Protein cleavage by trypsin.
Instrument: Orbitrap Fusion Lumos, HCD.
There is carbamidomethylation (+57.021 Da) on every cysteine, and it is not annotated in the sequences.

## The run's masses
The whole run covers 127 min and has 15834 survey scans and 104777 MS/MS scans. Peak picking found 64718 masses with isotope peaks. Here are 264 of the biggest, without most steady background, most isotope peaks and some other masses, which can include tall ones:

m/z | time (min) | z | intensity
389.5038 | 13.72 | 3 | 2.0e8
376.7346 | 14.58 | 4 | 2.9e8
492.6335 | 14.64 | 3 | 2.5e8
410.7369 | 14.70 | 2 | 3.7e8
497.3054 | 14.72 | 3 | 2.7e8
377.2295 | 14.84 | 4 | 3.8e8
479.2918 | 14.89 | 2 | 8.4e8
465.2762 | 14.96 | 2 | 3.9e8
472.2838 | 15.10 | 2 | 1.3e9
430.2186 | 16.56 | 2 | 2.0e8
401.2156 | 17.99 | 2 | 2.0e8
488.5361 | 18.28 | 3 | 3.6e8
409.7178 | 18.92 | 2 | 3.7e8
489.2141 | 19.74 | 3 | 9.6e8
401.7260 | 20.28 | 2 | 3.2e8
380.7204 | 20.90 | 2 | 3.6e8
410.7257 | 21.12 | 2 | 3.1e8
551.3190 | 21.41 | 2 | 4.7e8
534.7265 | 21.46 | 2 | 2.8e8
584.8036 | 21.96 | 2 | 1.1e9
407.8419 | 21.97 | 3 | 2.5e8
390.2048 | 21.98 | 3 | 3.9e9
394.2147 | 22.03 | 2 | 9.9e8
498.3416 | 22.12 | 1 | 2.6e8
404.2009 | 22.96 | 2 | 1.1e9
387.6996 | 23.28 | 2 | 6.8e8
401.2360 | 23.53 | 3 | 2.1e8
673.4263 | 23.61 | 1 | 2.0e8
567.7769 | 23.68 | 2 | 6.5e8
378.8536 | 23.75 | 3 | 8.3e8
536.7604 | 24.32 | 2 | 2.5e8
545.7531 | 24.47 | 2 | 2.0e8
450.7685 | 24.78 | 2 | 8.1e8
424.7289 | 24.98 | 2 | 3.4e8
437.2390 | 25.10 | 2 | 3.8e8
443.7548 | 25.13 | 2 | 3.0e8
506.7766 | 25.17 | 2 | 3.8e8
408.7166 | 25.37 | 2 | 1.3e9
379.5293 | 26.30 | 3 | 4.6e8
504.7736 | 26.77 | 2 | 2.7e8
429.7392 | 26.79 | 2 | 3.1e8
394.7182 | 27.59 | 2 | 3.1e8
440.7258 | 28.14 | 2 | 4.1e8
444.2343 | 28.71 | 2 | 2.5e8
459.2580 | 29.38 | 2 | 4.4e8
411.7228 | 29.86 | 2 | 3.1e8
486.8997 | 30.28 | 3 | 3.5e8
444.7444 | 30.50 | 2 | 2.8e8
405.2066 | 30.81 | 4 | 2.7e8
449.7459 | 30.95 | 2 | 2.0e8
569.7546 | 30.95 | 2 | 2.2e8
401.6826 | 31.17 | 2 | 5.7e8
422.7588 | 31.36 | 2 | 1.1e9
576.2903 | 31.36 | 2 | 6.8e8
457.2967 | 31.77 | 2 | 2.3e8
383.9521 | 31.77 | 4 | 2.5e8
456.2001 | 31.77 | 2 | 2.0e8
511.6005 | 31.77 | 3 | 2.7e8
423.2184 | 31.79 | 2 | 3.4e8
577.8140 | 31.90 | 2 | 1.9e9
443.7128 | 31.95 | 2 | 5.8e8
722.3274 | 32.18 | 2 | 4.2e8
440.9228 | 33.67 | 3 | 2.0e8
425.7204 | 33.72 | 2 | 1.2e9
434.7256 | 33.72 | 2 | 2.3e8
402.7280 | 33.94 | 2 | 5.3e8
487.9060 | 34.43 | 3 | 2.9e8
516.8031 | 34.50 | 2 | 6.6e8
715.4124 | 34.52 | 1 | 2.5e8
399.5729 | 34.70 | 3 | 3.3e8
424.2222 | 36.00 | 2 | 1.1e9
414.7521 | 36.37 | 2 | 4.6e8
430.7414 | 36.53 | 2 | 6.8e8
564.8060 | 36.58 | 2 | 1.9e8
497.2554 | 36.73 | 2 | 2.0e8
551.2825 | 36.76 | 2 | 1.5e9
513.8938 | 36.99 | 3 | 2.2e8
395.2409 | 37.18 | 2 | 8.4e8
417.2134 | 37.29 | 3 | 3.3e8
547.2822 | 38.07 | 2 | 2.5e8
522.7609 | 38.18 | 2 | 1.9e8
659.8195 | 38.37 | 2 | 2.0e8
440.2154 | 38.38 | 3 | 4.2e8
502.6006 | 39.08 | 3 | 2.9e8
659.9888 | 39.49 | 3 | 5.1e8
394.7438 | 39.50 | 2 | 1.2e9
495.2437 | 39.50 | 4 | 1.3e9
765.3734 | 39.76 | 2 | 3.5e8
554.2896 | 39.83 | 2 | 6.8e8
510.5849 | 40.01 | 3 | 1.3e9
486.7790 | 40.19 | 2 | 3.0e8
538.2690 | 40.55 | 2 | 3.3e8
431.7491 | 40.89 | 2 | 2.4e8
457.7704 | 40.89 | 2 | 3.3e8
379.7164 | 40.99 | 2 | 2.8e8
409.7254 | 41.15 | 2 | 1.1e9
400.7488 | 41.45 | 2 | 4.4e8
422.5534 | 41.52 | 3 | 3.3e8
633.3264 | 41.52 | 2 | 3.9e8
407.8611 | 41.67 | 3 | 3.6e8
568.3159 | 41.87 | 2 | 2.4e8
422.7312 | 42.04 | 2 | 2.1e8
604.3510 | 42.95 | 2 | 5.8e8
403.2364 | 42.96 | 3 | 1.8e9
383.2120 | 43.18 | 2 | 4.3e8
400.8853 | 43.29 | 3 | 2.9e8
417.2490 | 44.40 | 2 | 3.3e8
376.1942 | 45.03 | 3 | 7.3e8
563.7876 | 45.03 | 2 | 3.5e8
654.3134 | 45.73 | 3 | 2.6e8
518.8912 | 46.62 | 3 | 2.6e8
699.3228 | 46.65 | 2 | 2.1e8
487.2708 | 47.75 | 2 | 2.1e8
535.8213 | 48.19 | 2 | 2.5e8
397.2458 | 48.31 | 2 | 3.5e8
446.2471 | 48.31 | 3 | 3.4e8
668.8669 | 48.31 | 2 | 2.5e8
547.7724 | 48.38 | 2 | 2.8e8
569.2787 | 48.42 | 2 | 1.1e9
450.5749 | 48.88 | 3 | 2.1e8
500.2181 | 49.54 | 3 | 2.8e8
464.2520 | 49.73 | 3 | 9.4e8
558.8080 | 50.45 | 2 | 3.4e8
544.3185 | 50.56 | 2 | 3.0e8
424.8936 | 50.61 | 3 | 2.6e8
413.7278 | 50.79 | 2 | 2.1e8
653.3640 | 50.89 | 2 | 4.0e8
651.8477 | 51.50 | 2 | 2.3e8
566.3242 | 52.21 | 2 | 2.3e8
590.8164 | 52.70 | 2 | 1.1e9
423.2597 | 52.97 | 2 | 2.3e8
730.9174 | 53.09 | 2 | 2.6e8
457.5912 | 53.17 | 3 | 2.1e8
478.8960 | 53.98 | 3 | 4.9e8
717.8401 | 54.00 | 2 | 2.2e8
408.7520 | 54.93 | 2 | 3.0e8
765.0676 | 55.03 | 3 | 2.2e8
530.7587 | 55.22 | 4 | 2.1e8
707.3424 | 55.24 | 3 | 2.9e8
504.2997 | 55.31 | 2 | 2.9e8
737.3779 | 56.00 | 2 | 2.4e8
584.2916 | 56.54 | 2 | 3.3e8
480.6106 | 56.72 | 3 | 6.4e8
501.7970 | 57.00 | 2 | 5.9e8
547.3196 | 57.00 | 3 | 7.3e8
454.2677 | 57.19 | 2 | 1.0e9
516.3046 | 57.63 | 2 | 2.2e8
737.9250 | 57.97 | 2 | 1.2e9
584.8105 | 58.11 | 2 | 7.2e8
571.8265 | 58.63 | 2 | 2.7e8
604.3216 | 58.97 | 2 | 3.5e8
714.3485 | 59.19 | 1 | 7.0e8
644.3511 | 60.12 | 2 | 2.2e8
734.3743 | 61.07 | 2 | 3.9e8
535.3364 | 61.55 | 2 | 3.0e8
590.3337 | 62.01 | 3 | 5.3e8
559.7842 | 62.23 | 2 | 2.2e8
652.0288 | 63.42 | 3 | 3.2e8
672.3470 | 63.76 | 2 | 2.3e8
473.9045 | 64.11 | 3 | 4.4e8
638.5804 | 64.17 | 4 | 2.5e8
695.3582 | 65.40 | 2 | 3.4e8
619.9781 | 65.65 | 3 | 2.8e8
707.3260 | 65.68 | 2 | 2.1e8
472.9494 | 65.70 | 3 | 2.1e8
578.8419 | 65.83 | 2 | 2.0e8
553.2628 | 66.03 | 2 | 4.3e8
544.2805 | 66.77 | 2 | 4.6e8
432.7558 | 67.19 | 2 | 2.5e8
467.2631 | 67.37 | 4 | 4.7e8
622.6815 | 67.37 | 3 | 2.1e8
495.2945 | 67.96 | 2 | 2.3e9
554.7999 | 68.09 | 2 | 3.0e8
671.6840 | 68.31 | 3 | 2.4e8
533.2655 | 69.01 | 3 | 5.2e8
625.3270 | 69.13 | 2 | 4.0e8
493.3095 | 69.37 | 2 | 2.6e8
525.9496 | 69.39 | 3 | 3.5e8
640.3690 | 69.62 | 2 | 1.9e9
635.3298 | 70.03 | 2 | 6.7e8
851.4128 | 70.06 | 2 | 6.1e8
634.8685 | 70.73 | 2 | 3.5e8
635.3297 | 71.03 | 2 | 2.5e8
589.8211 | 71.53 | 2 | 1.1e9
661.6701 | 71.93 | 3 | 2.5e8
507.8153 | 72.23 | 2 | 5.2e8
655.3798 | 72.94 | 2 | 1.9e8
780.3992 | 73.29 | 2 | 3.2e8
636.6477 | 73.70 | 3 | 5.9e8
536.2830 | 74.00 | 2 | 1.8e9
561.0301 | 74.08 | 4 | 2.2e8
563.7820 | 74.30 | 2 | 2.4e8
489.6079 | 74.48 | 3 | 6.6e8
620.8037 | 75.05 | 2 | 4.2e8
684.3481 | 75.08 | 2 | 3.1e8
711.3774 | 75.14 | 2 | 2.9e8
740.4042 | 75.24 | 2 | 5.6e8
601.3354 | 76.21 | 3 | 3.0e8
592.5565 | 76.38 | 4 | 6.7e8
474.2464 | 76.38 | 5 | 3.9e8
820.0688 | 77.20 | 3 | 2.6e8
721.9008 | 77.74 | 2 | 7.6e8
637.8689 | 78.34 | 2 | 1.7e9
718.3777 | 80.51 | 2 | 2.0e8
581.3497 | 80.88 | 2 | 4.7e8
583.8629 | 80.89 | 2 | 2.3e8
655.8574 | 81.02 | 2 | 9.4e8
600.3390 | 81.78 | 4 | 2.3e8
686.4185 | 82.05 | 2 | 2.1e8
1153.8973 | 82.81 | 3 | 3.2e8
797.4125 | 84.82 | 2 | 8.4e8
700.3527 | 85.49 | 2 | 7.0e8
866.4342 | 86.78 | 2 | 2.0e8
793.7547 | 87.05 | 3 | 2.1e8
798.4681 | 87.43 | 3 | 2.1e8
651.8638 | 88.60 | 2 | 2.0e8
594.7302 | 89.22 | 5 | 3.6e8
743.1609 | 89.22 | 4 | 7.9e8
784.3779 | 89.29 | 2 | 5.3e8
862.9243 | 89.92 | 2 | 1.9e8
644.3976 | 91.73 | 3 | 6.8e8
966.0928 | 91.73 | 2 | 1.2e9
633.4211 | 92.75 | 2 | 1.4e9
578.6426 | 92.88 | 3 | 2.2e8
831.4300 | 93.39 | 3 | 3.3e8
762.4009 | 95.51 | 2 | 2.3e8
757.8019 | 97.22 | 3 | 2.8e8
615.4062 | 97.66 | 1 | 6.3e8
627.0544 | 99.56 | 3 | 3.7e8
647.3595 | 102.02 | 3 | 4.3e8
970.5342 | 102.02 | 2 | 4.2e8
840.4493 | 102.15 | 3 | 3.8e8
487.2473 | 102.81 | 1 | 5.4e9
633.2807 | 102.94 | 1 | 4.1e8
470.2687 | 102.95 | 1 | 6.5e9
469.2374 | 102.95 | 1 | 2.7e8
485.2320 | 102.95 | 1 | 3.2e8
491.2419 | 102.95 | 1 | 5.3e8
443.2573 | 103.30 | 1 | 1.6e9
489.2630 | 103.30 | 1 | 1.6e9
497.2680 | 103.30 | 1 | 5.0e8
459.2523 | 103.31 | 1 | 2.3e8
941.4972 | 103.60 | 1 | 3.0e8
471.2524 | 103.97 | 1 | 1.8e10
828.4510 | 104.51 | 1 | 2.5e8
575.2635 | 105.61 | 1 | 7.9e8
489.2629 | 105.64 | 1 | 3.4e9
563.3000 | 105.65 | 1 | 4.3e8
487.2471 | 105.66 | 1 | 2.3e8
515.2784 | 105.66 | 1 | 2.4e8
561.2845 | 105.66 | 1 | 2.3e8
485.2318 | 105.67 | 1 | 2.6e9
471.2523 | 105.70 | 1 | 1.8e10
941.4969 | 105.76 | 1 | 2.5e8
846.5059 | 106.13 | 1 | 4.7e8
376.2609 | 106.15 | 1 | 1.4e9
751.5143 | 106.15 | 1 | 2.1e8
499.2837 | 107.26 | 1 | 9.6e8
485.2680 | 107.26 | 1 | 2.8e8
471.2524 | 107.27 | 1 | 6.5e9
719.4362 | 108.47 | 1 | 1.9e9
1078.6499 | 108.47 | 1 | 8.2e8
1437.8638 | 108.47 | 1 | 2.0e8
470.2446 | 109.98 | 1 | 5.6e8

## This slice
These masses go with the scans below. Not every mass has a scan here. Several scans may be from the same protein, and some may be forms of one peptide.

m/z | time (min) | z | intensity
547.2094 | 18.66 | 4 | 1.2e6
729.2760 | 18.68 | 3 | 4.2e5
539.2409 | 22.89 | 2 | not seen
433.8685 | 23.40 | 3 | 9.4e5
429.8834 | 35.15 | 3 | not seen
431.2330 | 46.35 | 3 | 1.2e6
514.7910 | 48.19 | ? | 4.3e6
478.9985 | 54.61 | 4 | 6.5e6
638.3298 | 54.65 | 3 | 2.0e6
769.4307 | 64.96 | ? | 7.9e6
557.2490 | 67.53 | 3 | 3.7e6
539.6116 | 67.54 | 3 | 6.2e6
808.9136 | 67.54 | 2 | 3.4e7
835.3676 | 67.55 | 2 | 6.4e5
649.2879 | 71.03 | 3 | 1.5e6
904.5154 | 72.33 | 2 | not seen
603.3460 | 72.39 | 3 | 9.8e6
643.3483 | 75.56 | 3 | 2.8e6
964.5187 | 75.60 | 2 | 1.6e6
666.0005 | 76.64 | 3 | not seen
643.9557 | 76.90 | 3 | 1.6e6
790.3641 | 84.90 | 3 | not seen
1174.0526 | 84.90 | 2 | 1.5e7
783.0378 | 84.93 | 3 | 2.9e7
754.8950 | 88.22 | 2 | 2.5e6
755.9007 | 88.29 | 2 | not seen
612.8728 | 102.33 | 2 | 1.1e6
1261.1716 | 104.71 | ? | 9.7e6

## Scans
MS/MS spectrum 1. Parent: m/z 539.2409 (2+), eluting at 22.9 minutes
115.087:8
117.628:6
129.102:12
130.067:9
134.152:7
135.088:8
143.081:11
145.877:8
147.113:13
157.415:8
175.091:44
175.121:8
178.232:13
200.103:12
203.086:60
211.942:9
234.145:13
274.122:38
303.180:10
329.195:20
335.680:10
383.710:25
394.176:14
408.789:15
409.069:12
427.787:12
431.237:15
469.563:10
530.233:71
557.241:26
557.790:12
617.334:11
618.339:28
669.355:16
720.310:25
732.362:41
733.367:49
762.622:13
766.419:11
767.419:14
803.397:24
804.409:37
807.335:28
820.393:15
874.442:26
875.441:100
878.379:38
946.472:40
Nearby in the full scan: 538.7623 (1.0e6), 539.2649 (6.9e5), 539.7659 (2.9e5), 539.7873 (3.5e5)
Matched peaks: 129.102 (y1-H2O) | 147.113 (y1) | 200.103 (b2) | 234.145 (y2) | 394.176 (y3) | 530.233 (precursor-H2O 2+) | 557.241 (y4) | 720.310 (y5) | 807.335 (y6) | 878.379 (y7)
Best match: QAASYYCSK
Certainty: confident, 99%
Likely also present: MAAADSVQQR [z=2] - 175.121 (y1) | 203.086 (b2) | 274.122 (b3) | 303.180 (y2) | 431.237 (y3) | 617.334 (y5) | 732.362 (y6) | 803.397 (y7) | 874.442 (y8)

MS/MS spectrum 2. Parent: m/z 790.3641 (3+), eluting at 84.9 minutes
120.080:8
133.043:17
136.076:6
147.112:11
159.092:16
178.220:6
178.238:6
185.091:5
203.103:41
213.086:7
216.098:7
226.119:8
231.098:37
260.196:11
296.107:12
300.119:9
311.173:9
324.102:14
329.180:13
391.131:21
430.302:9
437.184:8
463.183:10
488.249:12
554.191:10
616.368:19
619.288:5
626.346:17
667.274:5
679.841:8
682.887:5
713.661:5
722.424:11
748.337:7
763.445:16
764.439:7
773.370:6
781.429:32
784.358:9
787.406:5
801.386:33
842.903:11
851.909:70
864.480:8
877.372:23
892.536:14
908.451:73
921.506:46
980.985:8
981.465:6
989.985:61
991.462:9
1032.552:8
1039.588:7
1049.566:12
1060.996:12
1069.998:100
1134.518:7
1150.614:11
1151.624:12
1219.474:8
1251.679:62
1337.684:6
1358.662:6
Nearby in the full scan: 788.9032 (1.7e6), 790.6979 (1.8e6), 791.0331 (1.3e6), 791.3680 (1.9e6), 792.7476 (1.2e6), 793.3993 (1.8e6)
Matched peaks: 120.080 (F immonium) | 133.043 (C(cam) immonium) | 136.076 (Y immonium) | 147.112 (y1) | 159.092 (W immonium) | 203.103 (a2) | 213.086 (b2-H2O) | 231.098 (b2) | 260.196 (y2) | 296.107 (internal CY-CO) | 324.102 (internal CY) | 391.131 (b3) | 430.302 (y4) | 437.184 (internal CYI) | 554.191 (b4) | 616.368 (y6) | 667.274 (b5) | 679.841 (y13 2+) | 763.445 (y7) | 784.358 (precursor-H2O 3+) | 801.386 (y15 2+) | 842.903 (y16-H2O 2+) | 851.909 (y16 2+) | 864.480 (y8) | 908.451 (y17 2+) | 921.506 (y9) | 980.985 (y18-H2O 2+) | 981.465 (y18-NH3 2+) | 989.985 (y18 2+) | 1049.566 (y10) | 1060.996 (y19-H2O 2+) | 1069.998 (y19 2+) | 1134.518 (y20 2+) | 1150.614 (y11) | 1151.624 (y11 M+1) | 1219.474 (b10) | 1358.662 (y13)
Best match: TECYITGWGETQGTFGEGLLK, carrying a sodium ion in place of a proton (+21.982 Da) at an undetermined site
Certainty: probable, 90%

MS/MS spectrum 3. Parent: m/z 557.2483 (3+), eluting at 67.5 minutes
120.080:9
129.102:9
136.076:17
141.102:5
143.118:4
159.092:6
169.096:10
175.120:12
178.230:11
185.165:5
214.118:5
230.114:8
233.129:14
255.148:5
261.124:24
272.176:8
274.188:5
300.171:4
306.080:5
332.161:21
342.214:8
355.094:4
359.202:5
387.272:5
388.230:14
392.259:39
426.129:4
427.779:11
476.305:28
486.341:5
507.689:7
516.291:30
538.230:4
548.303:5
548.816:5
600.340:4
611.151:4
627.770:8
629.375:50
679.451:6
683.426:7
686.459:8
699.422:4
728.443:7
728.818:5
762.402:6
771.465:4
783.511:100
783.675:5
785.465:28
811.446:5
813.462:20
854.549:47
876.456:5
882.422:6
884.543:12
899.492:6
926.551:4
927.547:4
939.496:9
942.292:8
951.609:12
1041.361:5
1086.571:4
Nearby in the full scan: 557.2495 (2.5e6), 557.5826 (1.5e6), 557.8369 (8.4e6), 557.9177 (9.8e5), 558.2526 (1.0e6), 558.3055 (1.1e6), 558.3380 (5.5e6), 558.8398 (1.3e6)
Matched peaks: 120.080 (F immonium) | 175.120 (y1) | 214.118 (b3) | 274.188 (y2) | 388.230 (y3) | 516.291 (y4) | 629.375 (y5) | 728.443 (y6) | 728.818 (y12 2+) | 785.465 (y7) | 942.292 (b9) | 1041.361 (b10)
Best match: GGVNDNFQGVLQNVR with an iron(III) ion in place of three protons (+52.911 Da) (unlocalised)
Certainty: probable, 90%

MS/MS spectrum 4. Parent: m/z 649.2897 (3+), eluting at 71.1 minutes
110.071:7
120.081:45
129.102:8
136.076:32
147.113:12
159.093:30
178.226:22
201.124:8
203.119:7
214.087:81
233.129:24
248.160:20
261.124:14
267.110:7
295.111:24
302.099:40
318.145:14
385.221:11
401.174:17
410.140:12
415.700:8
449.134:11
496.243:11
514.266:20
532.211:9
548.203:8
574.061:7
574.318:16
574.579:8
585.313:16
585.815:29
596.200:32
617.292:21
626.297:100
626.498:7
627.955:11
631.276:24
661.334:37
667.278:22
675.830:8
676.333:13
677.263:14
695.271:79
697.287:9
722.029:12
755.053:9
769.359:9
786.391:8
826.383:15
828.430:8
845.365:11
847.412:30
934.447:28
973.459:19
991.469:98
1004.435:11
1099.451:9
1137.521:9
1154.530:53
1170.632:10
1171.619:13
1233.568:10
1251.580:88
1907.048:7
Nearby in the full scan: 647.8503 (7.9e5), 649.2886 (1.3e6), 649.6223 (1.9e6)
Matched peaks: 110.071 (H immonium) | 120.081 (F immonium) | 129.102 (y1-H2O) | 136.076 (Y immonium) | 147.113 (y1) | 159.093 (W immonium) | 233.129 (internal PY-CO) | 248.160 (y2) | 261.124 (internal PY) | 267.110 (internal EH) | 295.111 (b2) | 302.099 (internal DGE) | 318.145 (internal PYG) | 385.221 (y3) | 410.140 (b3) | 415.700 (y6-NH3 2+) | 449.134 (internal M(+15.99)DGE) | 496.243 (y8 2+) | 514.266 (y4) | 596.200 (b5) | 617.292 (y10-H2O 2+) | 626.297 (y10 2+) | 627.955 (precursor-CH4SO 3+) | 631.276 (b6-CH4SO) | 661.334 (y5) | 667.278 (a6) | 675.830 (y11 2+) | 676.333 (y11 2+ M+1) | 677.263 (b6-H2O) | 695.271 (b6) | 826.383 (y14 2+) | 847.412 (y6) | 934.447 (y7) | 973.459 (y8-H2O) | 991.469 (y8) | 1099.451 (b10) | 1137.521 (y9-NH3) | 1154.530 (y9) | 1233.568 (y10-H2O) | 1251.580 (y10)
Best match: FM(+15.99)DGEVPYGSWFEHTK
Certainty: confident, 99%

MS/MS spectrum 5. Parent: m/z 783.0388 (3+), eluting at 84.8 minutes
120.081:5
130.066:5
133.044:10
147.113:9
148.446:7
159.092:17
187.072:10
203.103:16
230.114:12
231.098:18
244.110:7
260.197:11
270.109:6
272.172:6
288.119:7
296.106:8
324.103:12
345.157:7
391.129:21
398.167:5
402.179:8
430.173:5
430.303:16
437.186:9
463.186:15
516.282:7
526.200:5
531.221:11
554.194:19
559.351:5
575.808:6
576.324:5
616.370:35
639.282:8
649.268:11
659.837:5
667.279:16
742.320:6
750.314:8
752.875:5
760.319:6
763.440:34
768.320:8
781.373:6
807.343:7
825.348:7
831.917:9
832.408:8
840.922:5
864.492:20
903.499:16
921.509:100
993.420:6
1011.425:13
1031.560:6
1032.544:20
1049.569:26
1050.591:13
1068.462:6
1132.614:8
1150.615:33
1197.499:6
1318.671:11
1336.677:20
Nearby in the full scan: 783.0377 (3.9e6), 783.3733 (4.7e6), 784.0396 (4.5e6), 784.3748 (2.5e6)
Compared with scan 2, the neutral mass is about 21.98 Da lighter. Recurring here: scan 2's y2, y4, y6, y7, y8, y9, y10 and y11. Shifted by that mass, divided by the ion's charge: that scan's b10 to 1197.499, y13 to 1336.677, y16 2+ to 840.922.
Matched peaks: 120.081 (F immonium) | 133.044 (C(cam) immonium) | 147.113 (y1) | 159.092 (W immonium) | 187.072 (internal GE) | 203.103 (a2) | 230.114 (internal TQ) | 231.098 (b2) | 244.110 (internal GW) | 260.197 (y2) | 270.109 (internal GET-H2O) | 288.119 (internal GET) | 296.106 (internal CY-CO) | 324.103 (internal CY) | 345.157 (internal TGW) | 391.129 (b3) | 402.179 (internal TGWG) | 430.173 (internal GWGE) | 430.303 (y4) | 437.186 (internal CYI) | 516.282 (y10-H2O 2+) | 526.200 (a4) | 554.194 (b4) | 559.351 (y5) | 575.808 (y11 2+) | 616.370 (y6) | 639.282 (a5) | 649.268 (b5-H2O) | 659.837 (y13-H2O 2+) | 667.279 (b5) | 750.314 (b6-H2O) | 752.875 (y14-H2O 2+) | 763.440 (y7) | 768.320 (b6) | 807.343 (b7-H2O) | 825.348 (b7) | 831.917 (y16-H2O 2+) | 832.408 (y16-NH3 2+) | 840.922 (y16 2+) | 864.492 (y8) | 903.499 (y9-H2O) | 921.509 (y9) | 993.420 (b8-H2O) | 1011.425 (b8) | 1031.560 (y10-H2O) | 1032.544 (y10-NH3) | 1049.569 (y10) | 1068.462 (b9) | 1132.614 (y11-H2O) | 1150.615 (y11) | 1197.499 (b10) | 1318.671 (y13-H2O) | 1336.677 (y13)
Best match: TECYITGWGETQGTFGEGLLK
Certainty: confident, 99%

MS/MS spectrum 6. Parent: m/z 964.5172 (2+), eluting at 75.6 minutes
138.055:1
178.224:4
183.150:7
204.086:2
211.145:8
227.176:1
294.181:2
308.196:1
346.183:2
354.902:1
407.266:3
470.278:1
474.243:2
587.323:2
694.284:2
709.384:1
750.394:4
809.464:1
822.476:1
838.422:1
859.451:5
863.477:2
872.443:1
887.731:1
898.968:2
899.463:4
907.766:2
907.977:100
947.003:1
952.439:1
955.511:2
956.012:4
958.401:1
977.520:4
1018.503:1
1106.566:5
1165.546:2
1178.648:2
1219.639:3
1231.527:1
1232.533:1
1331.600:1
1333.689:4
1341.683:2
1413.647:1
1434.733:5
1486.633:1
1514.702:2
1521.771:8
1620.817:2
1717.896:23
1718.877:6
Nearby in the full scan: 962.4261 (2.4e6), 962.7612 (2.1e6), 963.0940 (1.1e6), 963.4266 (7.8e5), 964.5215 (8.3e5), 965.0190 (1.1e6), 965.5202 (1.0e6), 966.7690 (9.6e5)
Matched peaks: 183.150 (a2) | 211.145 (b2) | 294.181 (internal PPV) | 308.196 (b3) | 346.183 (y3) | 407.266 (b4) | 474.243 (y4) | 587.323 (y5) | 709.384 (b7) | 750.394 (y6) | 822.476 (b8) | 859.451 (y15 2+) | 863.477 (y7) | 898.968 (y16-H2O 2+) | 899.463 (y16-NH3 2+) | 907.977 (y16 2+) | 955.511 (precursor-H2O 2+) | 956.012 (precursor-NH3 2+) | 977.520 (y8) | 1106.566 (y9) | 1178.648 (b11) | 1219.639 (y10) | 1333.689 (y11) | 1434.733 (y12) | 1521.771 (y13) | 1620.817 (y14) | 1717.896 (y15)
Best match: IPPVSTNLENLYLQGNR
Certainty: confident, 99%

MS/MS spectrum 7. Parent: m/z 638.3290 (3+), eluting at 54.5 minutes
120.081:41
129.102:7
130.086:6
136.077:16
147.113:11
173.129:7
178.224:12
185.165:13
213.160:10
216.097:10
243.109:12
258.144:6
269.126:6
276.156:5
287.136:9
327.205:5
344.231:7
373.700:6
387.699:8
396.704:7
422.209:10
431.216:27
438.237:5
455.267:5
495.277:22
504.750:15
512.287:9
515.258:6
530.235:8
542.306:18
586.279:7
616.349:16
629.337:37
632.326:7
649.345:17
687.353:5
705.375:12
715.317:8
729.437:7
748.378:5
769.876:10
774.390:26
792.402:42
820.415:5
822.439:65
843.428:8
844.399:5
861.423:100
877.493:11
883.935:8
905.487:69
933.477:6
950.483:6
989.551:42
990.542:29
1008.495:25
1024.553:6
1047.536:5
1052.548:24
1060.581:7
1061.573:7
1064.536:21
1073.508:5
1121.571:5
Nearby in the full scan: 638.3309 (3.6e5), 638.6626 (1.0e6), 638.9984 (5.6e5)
Matched peaks: 120.081 (F immonium) | 129.102 (y1-H2O) | 130.086 (y1-NH3) | 136.077 (Y immonium) | 147.113 (y1) | 258.144 (y2-H2O) | 276.156 (y2) | 387.699 (b7-H2O 2+) | 396.704 (b7 2+) | 422.209 (y7-H2O 2+) | 431.216 (y7 2+) | 504.750 (y8 2+) | 512.287 (y4) | 542.306 (b5) | 632.326 (precursor-H2O 3+) | 649.345 (y5) | 687.353 (b6-H2O) | 705.375 (b6) | 715.317 (internal PDHHVE) | 769.876 (b13 2+) | 774.390 (b7-H2O) | 792.402 (b7) | 844.399 (y7-NH3) | 861.423 (y7) | 877.493 (a8) | 883.935 (b15 2+) | 905.487 (b8) | 1008.495 (y8) | 1024.553 (a9) | 1052.548 (b9) | 1121.571 (y9)
Best match: RQGSLYSLFPDHHVEK
Certainty: confident, 99%

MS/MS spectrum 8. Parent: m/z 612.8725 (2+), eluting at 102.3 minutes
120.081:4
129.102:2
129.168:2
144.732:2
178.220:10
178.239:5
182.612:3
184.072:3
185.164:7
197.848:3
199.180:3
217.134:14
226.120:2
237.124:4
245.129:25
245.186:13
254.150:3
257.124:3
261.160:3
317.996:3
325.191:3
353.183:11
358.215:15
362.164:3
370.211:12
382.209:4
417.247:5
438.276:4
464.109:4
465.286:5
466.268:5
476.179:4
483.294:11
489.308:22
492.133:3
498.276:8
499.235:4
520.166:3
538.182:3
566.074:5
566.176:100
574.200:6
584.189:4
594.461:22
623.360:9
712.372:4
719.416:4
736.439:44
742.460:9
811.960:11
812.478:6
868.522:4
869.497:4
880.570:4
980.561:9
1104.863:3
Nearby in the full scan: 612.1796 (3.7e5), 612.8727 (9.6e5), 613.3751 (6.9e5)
Matched peaks: 120.081 (F immonium) | 245.186 (y2) | 254.150 (internal PGV) | 257.124 (b2) | 353.183 (b3-NH3) | 358.215 (internal PFL) | 370.211 (b3) | 465.286 (b4-H2O) | 466.268 (b4-NH3) | 483.294 (b4) | 489.308 (y4) | 498.276 (internal PGVPF) | 719.416 (b7-NH3) | 736.439 (b7) | 742.460 (y7) | 980.561 (b9)
Best match: QQLIPGVPFLL
Certainty: confident, 99%

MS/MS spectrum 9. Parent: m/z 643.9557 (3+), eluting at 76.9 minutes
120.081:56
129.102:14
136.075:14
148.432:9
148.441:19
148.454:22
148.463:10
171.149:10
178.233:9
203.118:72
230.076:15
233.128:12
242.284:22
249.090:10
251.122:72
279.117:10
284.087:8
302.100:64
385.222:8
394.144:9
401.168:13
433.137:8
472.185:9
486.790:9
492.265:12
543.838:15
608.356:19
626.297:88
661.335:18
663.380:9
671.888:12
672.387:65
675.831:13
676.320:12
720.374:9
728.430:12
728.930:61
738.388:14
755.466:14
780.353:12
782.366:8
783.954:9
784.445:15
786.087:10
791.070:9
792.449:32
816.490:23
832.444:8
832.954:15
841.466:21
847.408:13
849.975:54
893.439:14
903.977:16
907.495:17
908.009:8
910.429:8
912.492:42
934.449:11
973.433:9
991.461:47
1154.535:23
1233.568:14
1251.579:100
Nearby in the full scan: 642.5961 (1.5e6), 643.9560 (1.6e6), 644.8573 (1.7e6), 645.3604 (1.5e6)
Against scan 4, the neutral mass is about 16.00 Da lighter. The peaks in common include scan 4's y5, y6, y7, y8, y9, y10, y10 2+ and y11 2+. Shifted by that mass: scan 4's b2 to 279.117, b3 to 394.144.
Matched peaks: 120.081 (F immonium) | 129.102 (y1-H2O) | 136.075 (Y immonium) | 251.122 (a2) | 279.117 (b2) | 284.087 (internal DGE-H2O) | 302.100 (internal DGE) | 385.222 (y3) | 394.144 (b3) | 401.168 (internal DGEV) | 626.297 (y10 2+) | 661.335 (y5) | 675.831 (y11 2+) | 847.408 (y6) | 934.449 (y7) | 991.461 (y8) | 1154.535 (y9) | 1233.568 (y10-H2O) | 1251.579 (y10)
Best match: FMDGEVPYGSWFEHTK
Certainty: confident, 99%

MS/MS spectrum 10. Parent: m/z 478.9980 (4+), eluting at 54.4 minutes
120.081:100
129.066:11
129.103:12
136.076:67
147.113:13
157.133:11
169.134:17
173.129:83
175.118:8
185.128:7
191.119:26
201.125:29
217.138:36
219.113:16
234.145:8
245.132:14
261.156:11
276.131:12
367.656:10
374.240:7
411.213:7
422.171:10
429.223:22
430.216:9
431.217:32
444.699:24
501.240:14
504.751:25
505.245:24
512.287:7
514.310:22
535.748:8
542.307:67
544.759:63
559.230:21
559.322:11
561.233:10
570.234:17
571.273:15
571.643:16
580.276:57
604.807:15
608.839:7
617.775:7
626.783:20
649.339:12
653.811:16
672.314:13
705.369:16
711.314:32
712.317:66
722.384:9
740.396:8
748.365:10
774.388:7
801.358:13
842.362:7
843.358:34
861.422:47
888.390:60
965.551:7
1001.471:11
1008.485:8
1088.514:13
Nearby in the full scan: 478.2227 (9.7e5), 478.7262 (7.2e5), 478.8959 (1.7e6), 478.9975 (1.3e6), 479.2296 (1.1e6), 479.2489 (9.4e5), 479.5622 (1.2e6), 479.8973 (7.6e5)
Same neutral mass as scan 7, in a different charge state and at about the same time. The peaks in common include that scan's b6, y1, y4, y5, y7, y7 2+, y8 and y8 2+.
Matched peaks: 120.081 (F immonium) | 129.103 (y1-H2O) | 136.076 (Y immonium) | 147.113 (y1) | 411.213 (b4-H2O) | 429.223 (b4) | 431.217 (y7 2+) | 504.751 (y8 2+) | 512.287 (y4) | 514.310 (a5) | 542.307 (b5) | 604.807 (y10 2+) | 649.339 (y5) | 705.369 (b6) | 774.388 (b7-H2O) | 861.422 (y7) | 1008.485 (y8)
Best match: RQGSLYSLFPDHHVEK
Certainty: confident, 99%
Likely also present: GAFASLSELHCDK [z=3] - 129.066 (b2) | 422.171 (y3) | 559.230 (y4) | 672.314 (y5) | 801.358 (y6) | 888.390 (y7) | 1001.471 (y8) | 1088.514 (y9)

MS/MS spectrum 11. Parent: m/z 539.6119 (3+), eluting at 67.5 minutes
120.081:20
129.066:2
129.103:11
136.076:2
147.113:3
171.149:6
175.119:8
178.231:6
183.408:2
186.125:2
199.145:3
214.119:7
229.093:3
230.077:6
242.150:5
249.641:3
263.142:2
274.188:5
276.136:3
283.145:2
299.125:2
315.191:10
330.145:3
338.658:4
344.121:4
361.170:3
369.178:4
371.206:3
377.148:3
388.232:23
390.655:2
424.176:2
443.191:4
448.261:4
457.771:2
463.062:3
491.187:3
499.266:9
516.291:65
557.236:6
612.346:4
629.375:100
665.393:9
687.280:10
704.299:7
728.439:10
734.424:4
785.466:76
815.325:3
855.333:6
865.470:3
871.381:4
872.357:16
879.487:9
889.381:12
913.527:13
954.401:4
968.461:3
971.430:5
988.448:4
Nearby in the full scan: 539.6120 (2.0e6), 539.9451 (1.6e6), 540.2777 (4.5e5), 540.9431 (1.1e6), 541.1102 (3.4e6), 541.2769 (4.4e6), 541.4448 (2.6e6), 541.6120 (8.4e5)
Against scan 3, this peptide measures about 52.91 Da lighter. Shared peaks include that scan's b3, y1, y2, y3, y4, y5, y6 and y7. Moved by the same mass: scan 3's b9 to 889.381, b10 to 988.448.
Matched peaks: 120.081 (F immonium) | 175.119 (y1) | 186.125 (a3) | 214.119 (b3) | 230.077 (internal ND) | 242.150 (internal LQ) | 274.188 (y2) | 276.136 (internal FQ) | 315.191 (y5 2+) | 344.121 (internal NDN) | 371.206 (y3-NH3) | 377.148 (internal DNF) | 388.232 (y3) | 443.191 (b5) | 491.187 (internal NDNF) | 499.266 (y4-NH3) | 516.291 (y4) | 557.236 (b6) | 612.346 (y5-NH3) | 629.375 (y5) | 687.280 (b7-NH3) | 704.299 (b7) | 728.439 (y6) | 785.466 (y7) | 815.325 (b8-NH3) | 871.381 (b9-H2O) | 872.357 (b9-NH3) | 889.381 (b9) | 913.527 (y8) | 971.430 (b10-NH3) | 988.448 (b10)
Best match: GGVNDNFQGVLQNVR
Certainty: confident, 99%

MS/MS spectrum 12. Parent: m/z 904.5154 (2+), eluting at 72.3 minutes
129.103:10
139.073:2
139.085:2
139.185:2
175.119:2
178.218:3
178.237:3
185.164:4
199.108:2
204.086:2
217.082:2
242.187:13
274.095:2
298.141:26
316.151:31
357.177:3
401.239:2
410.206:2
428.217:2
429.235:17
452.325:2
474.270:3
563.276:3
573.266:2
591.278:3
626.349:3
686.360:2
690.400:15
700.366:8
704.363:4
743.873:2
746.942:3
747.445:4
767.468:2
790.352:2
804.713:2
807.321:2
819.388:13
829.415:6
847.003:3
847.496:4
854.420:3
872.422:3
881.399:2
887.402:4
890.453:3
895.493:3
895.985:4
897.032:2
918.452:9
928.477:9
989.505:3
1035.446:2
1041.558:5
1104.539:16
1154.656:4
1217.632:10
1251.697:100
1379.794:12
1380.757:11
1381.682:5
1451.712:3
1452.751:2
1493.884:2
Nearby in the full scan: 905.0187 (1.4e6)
Matched peaks: 175.119 (y1) | 217.082 (b2) | 242.187 (internal IK) | 298.141 (b3-H2O) | 316.151 (b3) | 401.239 (a4) | 429.235 (b4) | 452.325 (internal IKPL) | 474.270 (y4) | 626.349 (y11 2+) | 690.400 (y12 2+) | 700.366 (y6) | 746.942 (y13 2+) | 747.445 (y13 2+ M+1) | 767.468 (b7) | 829.415 (y7) | 847.003 (y15 2+) | 928.477 (y8) | 1041.558 (y9) | 1154.656 (y10) | 1251.697 (y11) | 1379.794 (y12)
Best match: DTVIKPLLVEPEGIER
Certainty: confident, 99%

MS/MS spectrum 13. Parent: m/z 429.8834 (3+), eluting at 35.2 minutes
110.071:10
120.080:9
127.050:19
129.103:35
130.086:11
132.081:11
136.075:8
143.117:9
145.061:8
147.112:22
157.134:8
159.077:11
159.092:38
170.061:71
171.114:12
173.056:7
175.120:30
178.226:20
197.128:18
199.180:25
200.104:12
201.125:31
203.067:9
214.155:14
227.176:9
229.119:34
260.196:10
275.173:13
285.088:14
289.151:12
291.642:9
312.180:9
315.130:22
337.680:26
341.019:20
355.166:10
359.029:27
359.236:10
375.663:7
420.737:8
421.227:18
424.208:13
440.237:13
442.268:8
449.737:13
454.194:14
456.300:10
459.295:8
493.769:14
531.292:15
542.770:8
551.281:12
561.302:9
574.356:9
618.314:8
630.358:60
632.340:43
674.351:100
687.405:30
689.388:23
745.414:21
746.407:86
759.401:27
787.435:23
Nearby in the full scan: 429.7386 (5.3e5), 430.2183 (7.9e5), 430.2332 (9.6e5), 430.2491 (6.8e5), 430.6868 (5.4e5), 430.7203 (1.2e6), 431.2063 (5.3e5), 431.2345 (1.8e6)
Matched peaks: 110.071 (H immonium) | 159.092 (W immonium) | 175.120 (y1) | 289.151 (y4 2+) | 312.180 (y2) | 315.130 (internal DAQ) | 337.680 (y5 2+) | 424.208 (precursor-NH3 3+) | 440.237 (y3) | 449.737 (y7-NH3 2+) | 493.769 (y8 2+) | 542.770 (y9-NH3 2+) | 551.281 (y9 2+) | 674.351 (y5) | 787.435 (y6)
Best match: WDAQLPHQHR
Certainty: confident, 99%

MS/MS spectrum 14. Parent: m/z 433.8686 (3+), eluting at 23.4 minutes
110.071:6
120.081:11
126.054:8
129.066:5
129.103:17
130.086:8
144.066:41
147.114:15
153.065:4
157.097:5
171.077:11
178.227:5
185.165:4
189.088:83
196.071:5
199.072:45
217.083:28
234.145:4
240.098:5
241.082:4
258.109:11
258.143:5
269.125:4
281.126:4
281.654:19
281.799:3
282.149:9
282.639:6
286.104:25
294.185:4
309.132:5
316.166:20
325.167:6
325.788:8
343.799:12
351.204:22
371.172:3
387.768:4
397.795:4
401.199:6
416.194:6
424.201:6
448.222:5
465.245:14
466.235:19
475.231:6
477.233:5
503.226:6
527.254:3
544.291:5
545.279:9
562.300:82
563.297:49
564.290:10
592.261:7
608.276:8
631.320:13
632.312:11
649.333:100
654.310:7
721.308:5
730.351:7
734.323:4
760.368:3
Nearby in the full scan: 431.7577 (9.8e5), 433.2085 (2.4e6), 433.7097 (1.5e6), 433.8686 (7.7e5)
Matched peaks: 120.081 (F immonium) | 129.103 (y1-H2O) | 130.086 (y1-NH3) | 147.114 (y1) | 281.654 (y5 2+) | 316.166 (y6-H2O 2+) | 325.167 (y6 2+) | 351.204 (y3) | 416.194 (internal PNFG) | 448.222 (y4-NH3) | 465.245 (y4) | 545.279 (y5-NH3) | 562.300 (y5) | 631.320 (y6-H2O) | 632.312 (y6-NH3) | 649.333 (y6)
Best match: ISSEM(+15.99)SSPNFGK
Certainty: likely, 80%
Alternatives: none of these (unlikely, 20%)
Likely also present: HGNPWEK [z=2] - 309.132 (b3) | 592.261 (b5) | 721.308 (b6) | 730.351 (y6)

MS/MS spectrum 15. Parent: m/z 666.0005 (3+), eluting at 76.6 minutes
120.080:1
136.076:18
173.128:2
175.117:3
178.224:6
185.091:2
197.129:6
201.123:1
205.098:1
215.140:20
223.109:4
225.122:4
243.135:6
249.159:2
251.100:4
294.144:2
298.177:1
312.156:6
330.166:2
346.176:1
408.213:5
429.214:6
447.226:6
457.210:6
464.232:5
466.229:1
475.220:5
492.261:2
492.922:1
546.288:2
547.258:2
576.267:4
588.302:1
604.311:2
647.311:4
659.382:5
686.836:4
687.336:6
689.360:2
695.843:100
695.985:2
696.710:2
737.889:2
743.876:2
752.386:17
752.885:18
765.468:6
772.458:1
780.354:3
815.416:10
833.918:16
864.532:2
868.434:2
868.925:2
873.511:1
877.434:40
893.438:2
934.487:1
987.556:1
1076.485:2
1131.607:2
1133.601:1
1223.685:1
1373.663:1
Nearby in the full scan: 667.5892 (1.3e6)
Matched peaks: 136.076 (Y immonium) | 173.128 (internal LS-CO) | 175.117 (y1) | 185.091 (internal PS) | 201.123 (internal LS) | 215.140 (a2) | 225.122 (b2-H2O) | 243.135 (b2) | 298.177 (internal LPS) | 312.156 (b3-H2O) | 330.166 (b3) | 408.213 (y6 2+) | 457.210 (y7-NH3 2+) | 475.220 (b4-H2O) | 547.258 (y8 2+) | 576.267 (internal PSLYD) | 588.302 (b5-H2O) | 647.311 (y10 2+) | 686.836 (y11-H2O 2+) | 687.336 (y11-NH3 2+) | 695.843 (y11 2+) | 743.876 (y12-NH3 2+) | 752.386 (y12 2+) | 752.885 (y12 2+ M+1) | 815.416 (y6) | 833.918 (y13 2+) | 868.434 (y14-H2O 2+) | 868.925 (y14-NH3 2+) | 877.434 (y14 2+) | 1076.485 (y8-NH3) | 1373.663 (y11-NH3)
Best match: ELSYLPSLYDYSAYRR
Certainty: confident, 99%

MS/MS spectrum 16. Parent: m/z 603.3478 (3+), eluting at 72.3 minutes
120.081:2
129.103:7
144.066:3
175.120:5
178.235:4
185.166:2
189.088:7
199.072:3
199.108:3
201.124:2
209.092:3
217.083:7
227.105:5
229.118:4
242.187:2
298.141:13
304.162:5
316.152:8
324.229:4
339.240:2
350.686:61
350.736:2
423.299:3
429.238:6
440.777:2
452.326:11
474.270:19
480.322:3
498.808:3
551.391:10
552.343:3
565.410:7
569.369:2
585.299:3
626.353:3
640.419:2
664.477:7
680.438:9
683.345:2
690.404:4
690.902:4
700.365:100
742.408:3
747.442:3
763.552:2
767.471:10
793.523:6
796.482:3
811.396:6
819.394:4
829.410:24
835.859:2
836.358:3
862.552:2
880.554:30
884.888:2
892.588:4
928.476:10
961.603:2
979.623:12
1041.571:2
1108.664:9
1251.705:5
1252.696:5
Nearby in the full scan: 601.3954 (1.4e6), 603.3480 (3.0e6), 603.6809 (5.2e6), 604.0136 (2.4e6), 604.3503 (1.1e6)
Same neutral mass as scan 12, at another charge and at about the same time. The peaks in common include that scan's y4, y6, y7, y8, y9, y11, y11 2+ and y12 2+.
Matched peaks: 175.120 (y1) | 189.088 (a2) | 199.072 (b2-H2O) | 199.108 (internal EP-CO) | 201.124 (internal TV) | 209.092 (internal EP-H2O) | 217.083 (b2) | 227.105 (internal EP) | 229.118 (internal VE) | 242.187 (internal IK) | 298.141 (b3-H2O) | 304.162 (y2) | 316.152 (b3) | 324.229 (internal PLL) | 339.240 (internal IKP) | 350.686 (y6 2+) | 423.299 (internal PLLV) | 429.238 (b4) | 440.777 (b8 2+) | 452.326 (internal IKPL) | 474.270 (y4) | 552.343 (internal PLLVE) | 585.299 (y5-H2O) | 626.353 (y11 2+) | 683.345 (y6-NH3) | 690.404 (y12 2+) | 690.902 (y12 2+ M+1) | 700.365 (y6) | 767.471 (b7) | 796.482 (y14 2+) | 811.396 (y7-H2O) | 829.410 (y7) | 862.552 (b8-H2O) | 880.554 (b8) | 928.476 (y8) | 961.603 (b9-H2O) | 979.623 (b9) | 1041.571 (y9) | 1108.664 (b10) | 1251.705 (y11)
Best match: DTVIKPLLVEPEGIER
Certainty: confident, 99%

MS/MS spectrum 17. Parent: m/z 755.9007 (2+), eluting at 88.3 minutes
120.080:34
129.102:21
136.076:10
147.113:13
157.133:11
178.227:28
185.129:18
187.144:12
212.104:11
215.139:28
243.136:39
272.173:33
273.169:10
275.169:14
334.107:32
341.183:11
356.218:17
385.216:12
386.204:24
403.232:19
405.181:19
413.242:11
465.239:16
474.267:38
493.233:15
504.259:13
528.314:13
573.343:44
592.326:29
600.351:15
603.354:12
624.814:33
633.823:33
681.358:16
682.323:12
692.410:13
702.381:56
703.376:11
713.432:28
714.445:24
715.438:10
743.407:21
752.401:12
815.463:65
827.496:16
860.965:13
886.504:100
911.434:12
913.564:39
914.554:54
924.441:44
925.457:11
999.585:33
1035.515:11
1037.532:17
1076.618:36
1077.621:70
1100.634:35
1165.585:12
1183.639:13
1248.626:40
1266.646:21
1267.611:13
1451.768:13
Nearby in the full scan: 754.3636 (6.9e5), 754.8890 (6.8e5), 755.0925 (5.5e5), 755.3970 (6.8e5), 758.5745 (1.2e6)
Matched peaks: 136.076 (Y immonium) | 272.173 (y2) | 334.107 (b3) | 600.351 (y5) | 713.432 (y6) | 913.564 (y8) | 1076.618 (y9) | 1077.621 (y9 M+1)
Best match: MSDVYSILQSIPR selected as M+2
Certainty: likely, 80%
Alternatives: none of these (unlikely, 20%)

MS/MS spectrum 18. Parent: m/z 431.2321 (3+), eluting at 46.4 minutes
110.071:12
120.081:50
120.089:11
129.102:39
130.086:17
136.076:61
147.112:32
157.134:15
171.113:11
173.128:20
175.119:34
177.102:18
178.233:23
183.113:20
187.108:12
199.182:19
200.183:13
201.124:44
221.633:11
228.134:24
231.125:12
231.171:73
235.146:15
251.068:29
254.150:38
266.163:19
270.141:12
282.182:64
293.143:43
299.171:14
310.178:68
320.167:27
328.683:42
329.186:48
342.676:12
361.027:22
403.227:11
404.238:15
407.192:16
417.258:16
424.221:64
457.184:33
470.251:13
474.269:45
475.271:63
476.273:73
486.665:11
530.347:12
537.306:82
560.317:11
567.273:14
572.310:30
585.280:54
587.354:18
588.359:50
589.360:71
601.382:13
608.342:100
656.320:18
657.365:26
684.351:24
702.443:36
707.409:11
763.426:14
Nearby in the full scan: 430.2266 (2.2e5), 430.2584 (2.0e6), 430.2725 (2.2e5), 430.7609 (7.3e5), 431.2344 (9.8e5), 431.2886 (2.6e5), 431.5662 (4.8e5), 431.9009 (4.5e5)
Matched peaks: 110.071 (H immonium) | 120.081 (F immonium) | 129.102 (y1-H2O) | 130.086 (y1-NH3) | 136.076 (Y immonium) | 147.112 (y1) | 266.163 (b2) | 293.143 (b5 2+) | 299.171 (internal ALN) | 310.178 (y2) | 342.676 (b6 2+) | 407.192 (y3-NH3) | 424.221 (y3) | 457.184 (internal HGFD) | 470.251 (b4) | 537.306 (y4) | 567.273 (b5-H2O) | 585.280 (b5) | 608.342 (y5) | 684.351 (b6) | 707.409 (y6)
Best match: KHGFDVALNYK
Certainty: confident, 99%

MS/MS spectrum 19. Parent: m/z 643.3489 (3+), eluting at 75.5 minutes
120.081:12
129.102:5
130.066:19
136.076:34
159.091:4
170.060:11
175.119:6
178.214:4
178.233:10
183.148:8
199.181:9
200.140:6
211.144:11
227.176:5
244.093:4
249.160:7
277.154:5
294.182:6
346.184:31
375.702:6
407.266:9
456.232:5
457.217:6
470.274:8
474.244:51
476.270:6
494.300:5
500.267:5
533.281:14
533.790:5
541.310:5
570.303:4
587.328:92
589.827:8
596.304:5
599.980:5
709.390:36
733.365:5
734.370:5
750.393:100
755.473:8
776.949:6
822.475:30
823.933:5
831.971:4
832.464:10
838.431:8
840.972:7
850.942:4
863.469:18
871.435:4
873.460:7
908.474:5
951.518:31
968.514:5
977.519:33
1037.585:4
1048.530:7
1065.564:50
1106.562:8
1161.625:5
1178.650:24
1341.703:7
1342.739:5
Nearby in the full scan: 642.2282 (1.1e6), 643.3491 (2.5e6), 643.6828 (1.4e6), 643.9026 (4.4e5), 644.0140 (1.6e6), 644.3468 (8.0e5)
The same neutral mass as scan 6, at another charge and at about the same time. The peaks in common include that scan's b11, y3, y4, y5, y6, y7, y8 and y9.
Matched peaks: 136.076 (Y immonium) | 175.119 (y1) | 183.148 (a2) | 211.144 (b2) | 244.093 (internal EN) | 249.160 (internal LY-CO) | 277.154 (internal LY) | 294.182 (internal PPV) | 346.184 (y3) | 375.702 (y6 2+) | 407.266 (b4) | 456.232 (y4-H2O) | 457.217 (y4-NH3) | 474.244 (y4) | 494.300 (b5) | 570.303 (y5-NH3) | 587.328 (y5) | 596.304 (internal PPVSTN) | 709.390 (b7) | 733.365 (y6-NH3) | 750.393 (y6) | 822.475 (b8) | 850.942 (y15-NH3 2+) | 863.469 (y7) | 951.518 (b9) | 977.519 (y8) | 1048.530 (b10-NH3) | 1065.564 (b10) | 1106.562 (y9) | 1161.625 (b11-NH3) | 1178.650 (b11) | 1341.703 (b12)
Best match: IPPVSTNLENLYLQGNR
Certainty: probable, 95%

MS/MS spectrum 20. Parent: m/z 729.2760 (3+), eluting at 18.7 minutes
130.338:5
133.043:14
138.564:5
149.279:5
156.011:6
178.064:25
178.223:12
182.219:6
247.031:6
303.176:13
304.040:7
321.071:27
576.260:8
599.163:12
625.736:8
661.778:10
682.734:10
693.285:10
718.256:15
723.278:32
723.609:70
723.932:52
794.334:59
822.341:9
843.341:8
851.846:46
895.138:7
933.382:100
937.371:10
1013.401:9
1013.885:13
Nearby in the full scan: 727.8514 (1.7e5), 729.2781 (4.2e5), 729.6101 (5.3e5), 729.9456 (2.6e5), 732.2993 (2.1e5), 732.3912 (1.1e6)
Matched peaks: 133.043 (a1) | 303.176 (y2) | 321.071 (b2) | 599.163 (b4) | 661.778 (y10 2+) | 682.734 (b11 2+) | 693.285 (y5) | 723.278 (precursor-H2O 3+) | 723.609 (precursor-NH3 3+) | 794.334 (y13 2+) | 822.341 (y6) | 843.341 (y14-NH3 2+) | 851.846 (y14 2+) | 933.382 (y15 2+) | 937.371 (y7) | 1013.401 (y16 2+)
Best match: CCYDGAHRNDDETCEQR
Certainty: confident, 99%

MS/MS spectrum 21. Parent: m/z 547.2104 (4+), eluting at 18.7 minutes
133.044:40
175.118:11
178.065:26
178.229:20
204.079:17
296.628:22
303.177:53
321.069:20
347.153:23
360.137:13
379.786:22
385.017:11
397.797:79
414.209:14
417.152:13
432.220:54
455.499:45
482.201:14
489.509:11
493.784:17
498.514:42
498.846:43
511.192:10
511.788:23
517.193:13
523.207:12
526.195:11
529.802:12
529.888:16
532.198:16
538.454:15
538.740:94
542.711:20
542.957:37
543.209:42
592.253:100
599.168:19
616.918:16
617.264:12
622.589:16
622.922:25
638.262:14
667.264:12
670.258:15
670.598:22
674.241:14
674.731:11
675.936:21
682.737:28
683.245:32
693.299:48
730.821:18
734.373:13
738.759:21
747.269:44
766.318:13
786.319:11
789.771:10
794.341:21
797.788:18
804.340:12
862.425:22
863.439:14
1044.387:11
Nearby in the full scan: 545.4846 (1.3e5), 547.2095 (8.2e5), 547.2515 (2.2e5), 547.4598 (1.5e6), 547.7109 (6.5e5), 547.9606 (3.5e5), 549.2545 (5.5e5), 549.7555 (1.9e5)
The same neutral mass as scan 20, in a different charge state and at about the same time. Shared peaks include that scan's b2, b4, b11 2+, y2, y5 and y13 2+.
Matched peaks: 133.044 (a1) | 175.118 (y1) | 296.628 (y4 2+) | 303.177 (y2) | 321.069 (b2) | 347.153 (y5 2+) | 414.209 (y3-H2O) | 417.152 (b10 3+) | 432.220 (y3) | 455.499 (b11 3+) | 498.514 (b12 3+) | 498.846 (b12 3+ M+1) | 529.888 (y13 3+) | 532.198 (b13 3+) | 542.711 (precursor-H2O 4+) | 542.957 (precursor-NH3 4+) | 543.209 (precursor-NH3 4+ M+1) | 592.253 (y4) | 599.168 (b4) | 622.589 (y15 3+) | 622.922 (y15 3+ M+1) | 675.936 (y16 3+) | 682.737 (b11 2+) | 683.245 (b11 2+ M+1) | 693.299 (y5) | 738.759 (b12-NH3 2+) | 747.269 (b12 2+) | 794.341 (y13 2+) | 797.788 (b13 2+) | 804.340 (y6-H2O)
Best match: CCYDGAHRNDDETCEQR
Certainty: confident, 99%

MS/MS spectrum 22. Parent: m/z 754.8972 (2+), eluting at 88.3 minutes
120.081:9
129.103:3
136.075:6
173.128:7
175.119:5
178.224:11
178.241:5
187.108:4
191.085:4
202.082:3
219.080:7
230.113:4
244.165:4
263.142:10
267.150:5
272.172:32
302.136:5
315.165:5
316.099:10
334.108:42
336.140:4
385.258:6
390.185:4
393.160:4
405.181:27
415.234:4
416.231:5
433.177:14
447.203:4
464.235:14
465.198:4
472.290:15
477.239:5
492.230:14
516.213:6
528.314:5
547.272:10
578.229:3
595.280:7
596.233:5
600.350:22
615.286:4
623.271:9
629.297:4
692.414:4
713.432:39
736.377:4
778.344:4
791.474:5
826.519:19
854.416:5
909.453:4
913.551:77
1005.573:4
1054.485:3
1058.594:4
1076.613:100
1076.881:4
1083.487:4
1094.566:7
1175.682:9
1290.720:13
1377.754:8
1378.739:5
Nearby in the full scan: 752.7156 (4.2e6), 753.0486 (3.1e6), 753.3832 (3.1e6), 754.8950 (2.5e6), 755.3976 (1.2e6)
Matched peaks: 136.075 (Y immonium) | 175.119 (y1) | 191.085 (a2) | 219.080 (b2) | 263.142 (internal VY) | 272.172 (y2) | 302.136 (internal SDV) | 316.099 (b3-H2O) | 334.108 (b3) | 385.258 (y3) | 405.181 (a4) | 433.177 (b4) | 465.198 (internal SDVY) | 472.290 (y4) | 578.229 (b5-H2O) | 596.233 (b5) | 600.350 (y5) | 713.432 (y6) | 778.344 (b7-H2O) | 826.519 (y7) | 909.453 (b8) | 913.551 (y8) | 1058.594 (y9-H2O) | 1076.613 (y9) | 1175.682 (y10) | 1290.720 (y11) | 1377.754 (y12)
Best match: MSDVYSILQSIPR
Certainty: confident, 99%

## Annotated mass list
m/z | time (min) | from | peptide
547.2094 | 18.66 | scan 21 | CCYDGAHRNDDETCEQR
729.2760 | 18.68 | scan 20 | CCYDGAHRNDDETCEQR
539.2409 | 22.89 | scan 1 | QAASYYCSK
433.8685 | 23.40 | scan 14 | ISSEM(+15.99)SSPNFGK (uncertain)
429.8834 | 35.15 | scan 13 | WDAQLPHQHR
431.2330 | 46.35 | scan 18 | KHGFDVALNYK
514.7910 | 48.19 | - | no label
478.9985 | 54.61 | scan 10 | RQGSLYSLFPDHHVEK
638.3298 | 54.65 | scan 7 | RQGSLYSLFPDHHVEK
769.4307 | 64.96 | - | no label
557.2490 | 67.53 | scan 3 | GGVNDNFQGVLQNVR, carrying an iron(III) ion in place of three protons (+52.911 Da) at an undetermined site
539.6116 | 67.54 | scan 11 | GGVNDNFQGVLQNVR
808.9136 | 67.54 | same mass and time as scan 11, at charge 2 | GGVNDNFQGVLQNVR
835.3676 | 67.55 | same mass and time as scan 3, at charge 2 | GGVNDNFQGVLQNVR with an iron(III) ion in place of three protons (+52.911 Da); the site is not settled
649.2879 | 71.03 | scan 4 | FM(+15.99)DGEVPYGSWFEHTK
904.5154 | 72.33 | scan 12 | DTVIKPLLVEPEGIER
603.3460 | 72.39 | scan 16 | DTVIKPLLVEPEGIER
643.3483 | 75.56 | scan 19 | IPPVSTNLENLYLQGNR
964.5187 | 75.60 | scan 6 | IPPVSTNLENLYLQGNR
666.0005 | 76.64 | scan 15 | ELSYLPSLYDYSAYRR
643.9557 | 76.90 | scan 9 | FMDGEVPYGSWFEHTK
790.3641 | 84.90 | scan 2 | TECYITGWGETQGTFGEGLLK with a sodium ion in place of a proton (+21.982 Da); the site is not settled
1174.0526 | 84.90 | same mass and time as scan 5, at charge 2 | TECYITGWGETQGTFGEGLLK
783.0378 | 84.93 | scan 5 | TECYITGWGETQGTFGEGLLK
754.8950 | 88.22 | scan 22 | MSDVYSILQSIPR
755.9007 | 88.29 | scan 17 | MSDVYSILQSIPR selected as M+2 (uncertain)
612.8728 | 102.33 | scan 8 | QQLIPGVPFLL
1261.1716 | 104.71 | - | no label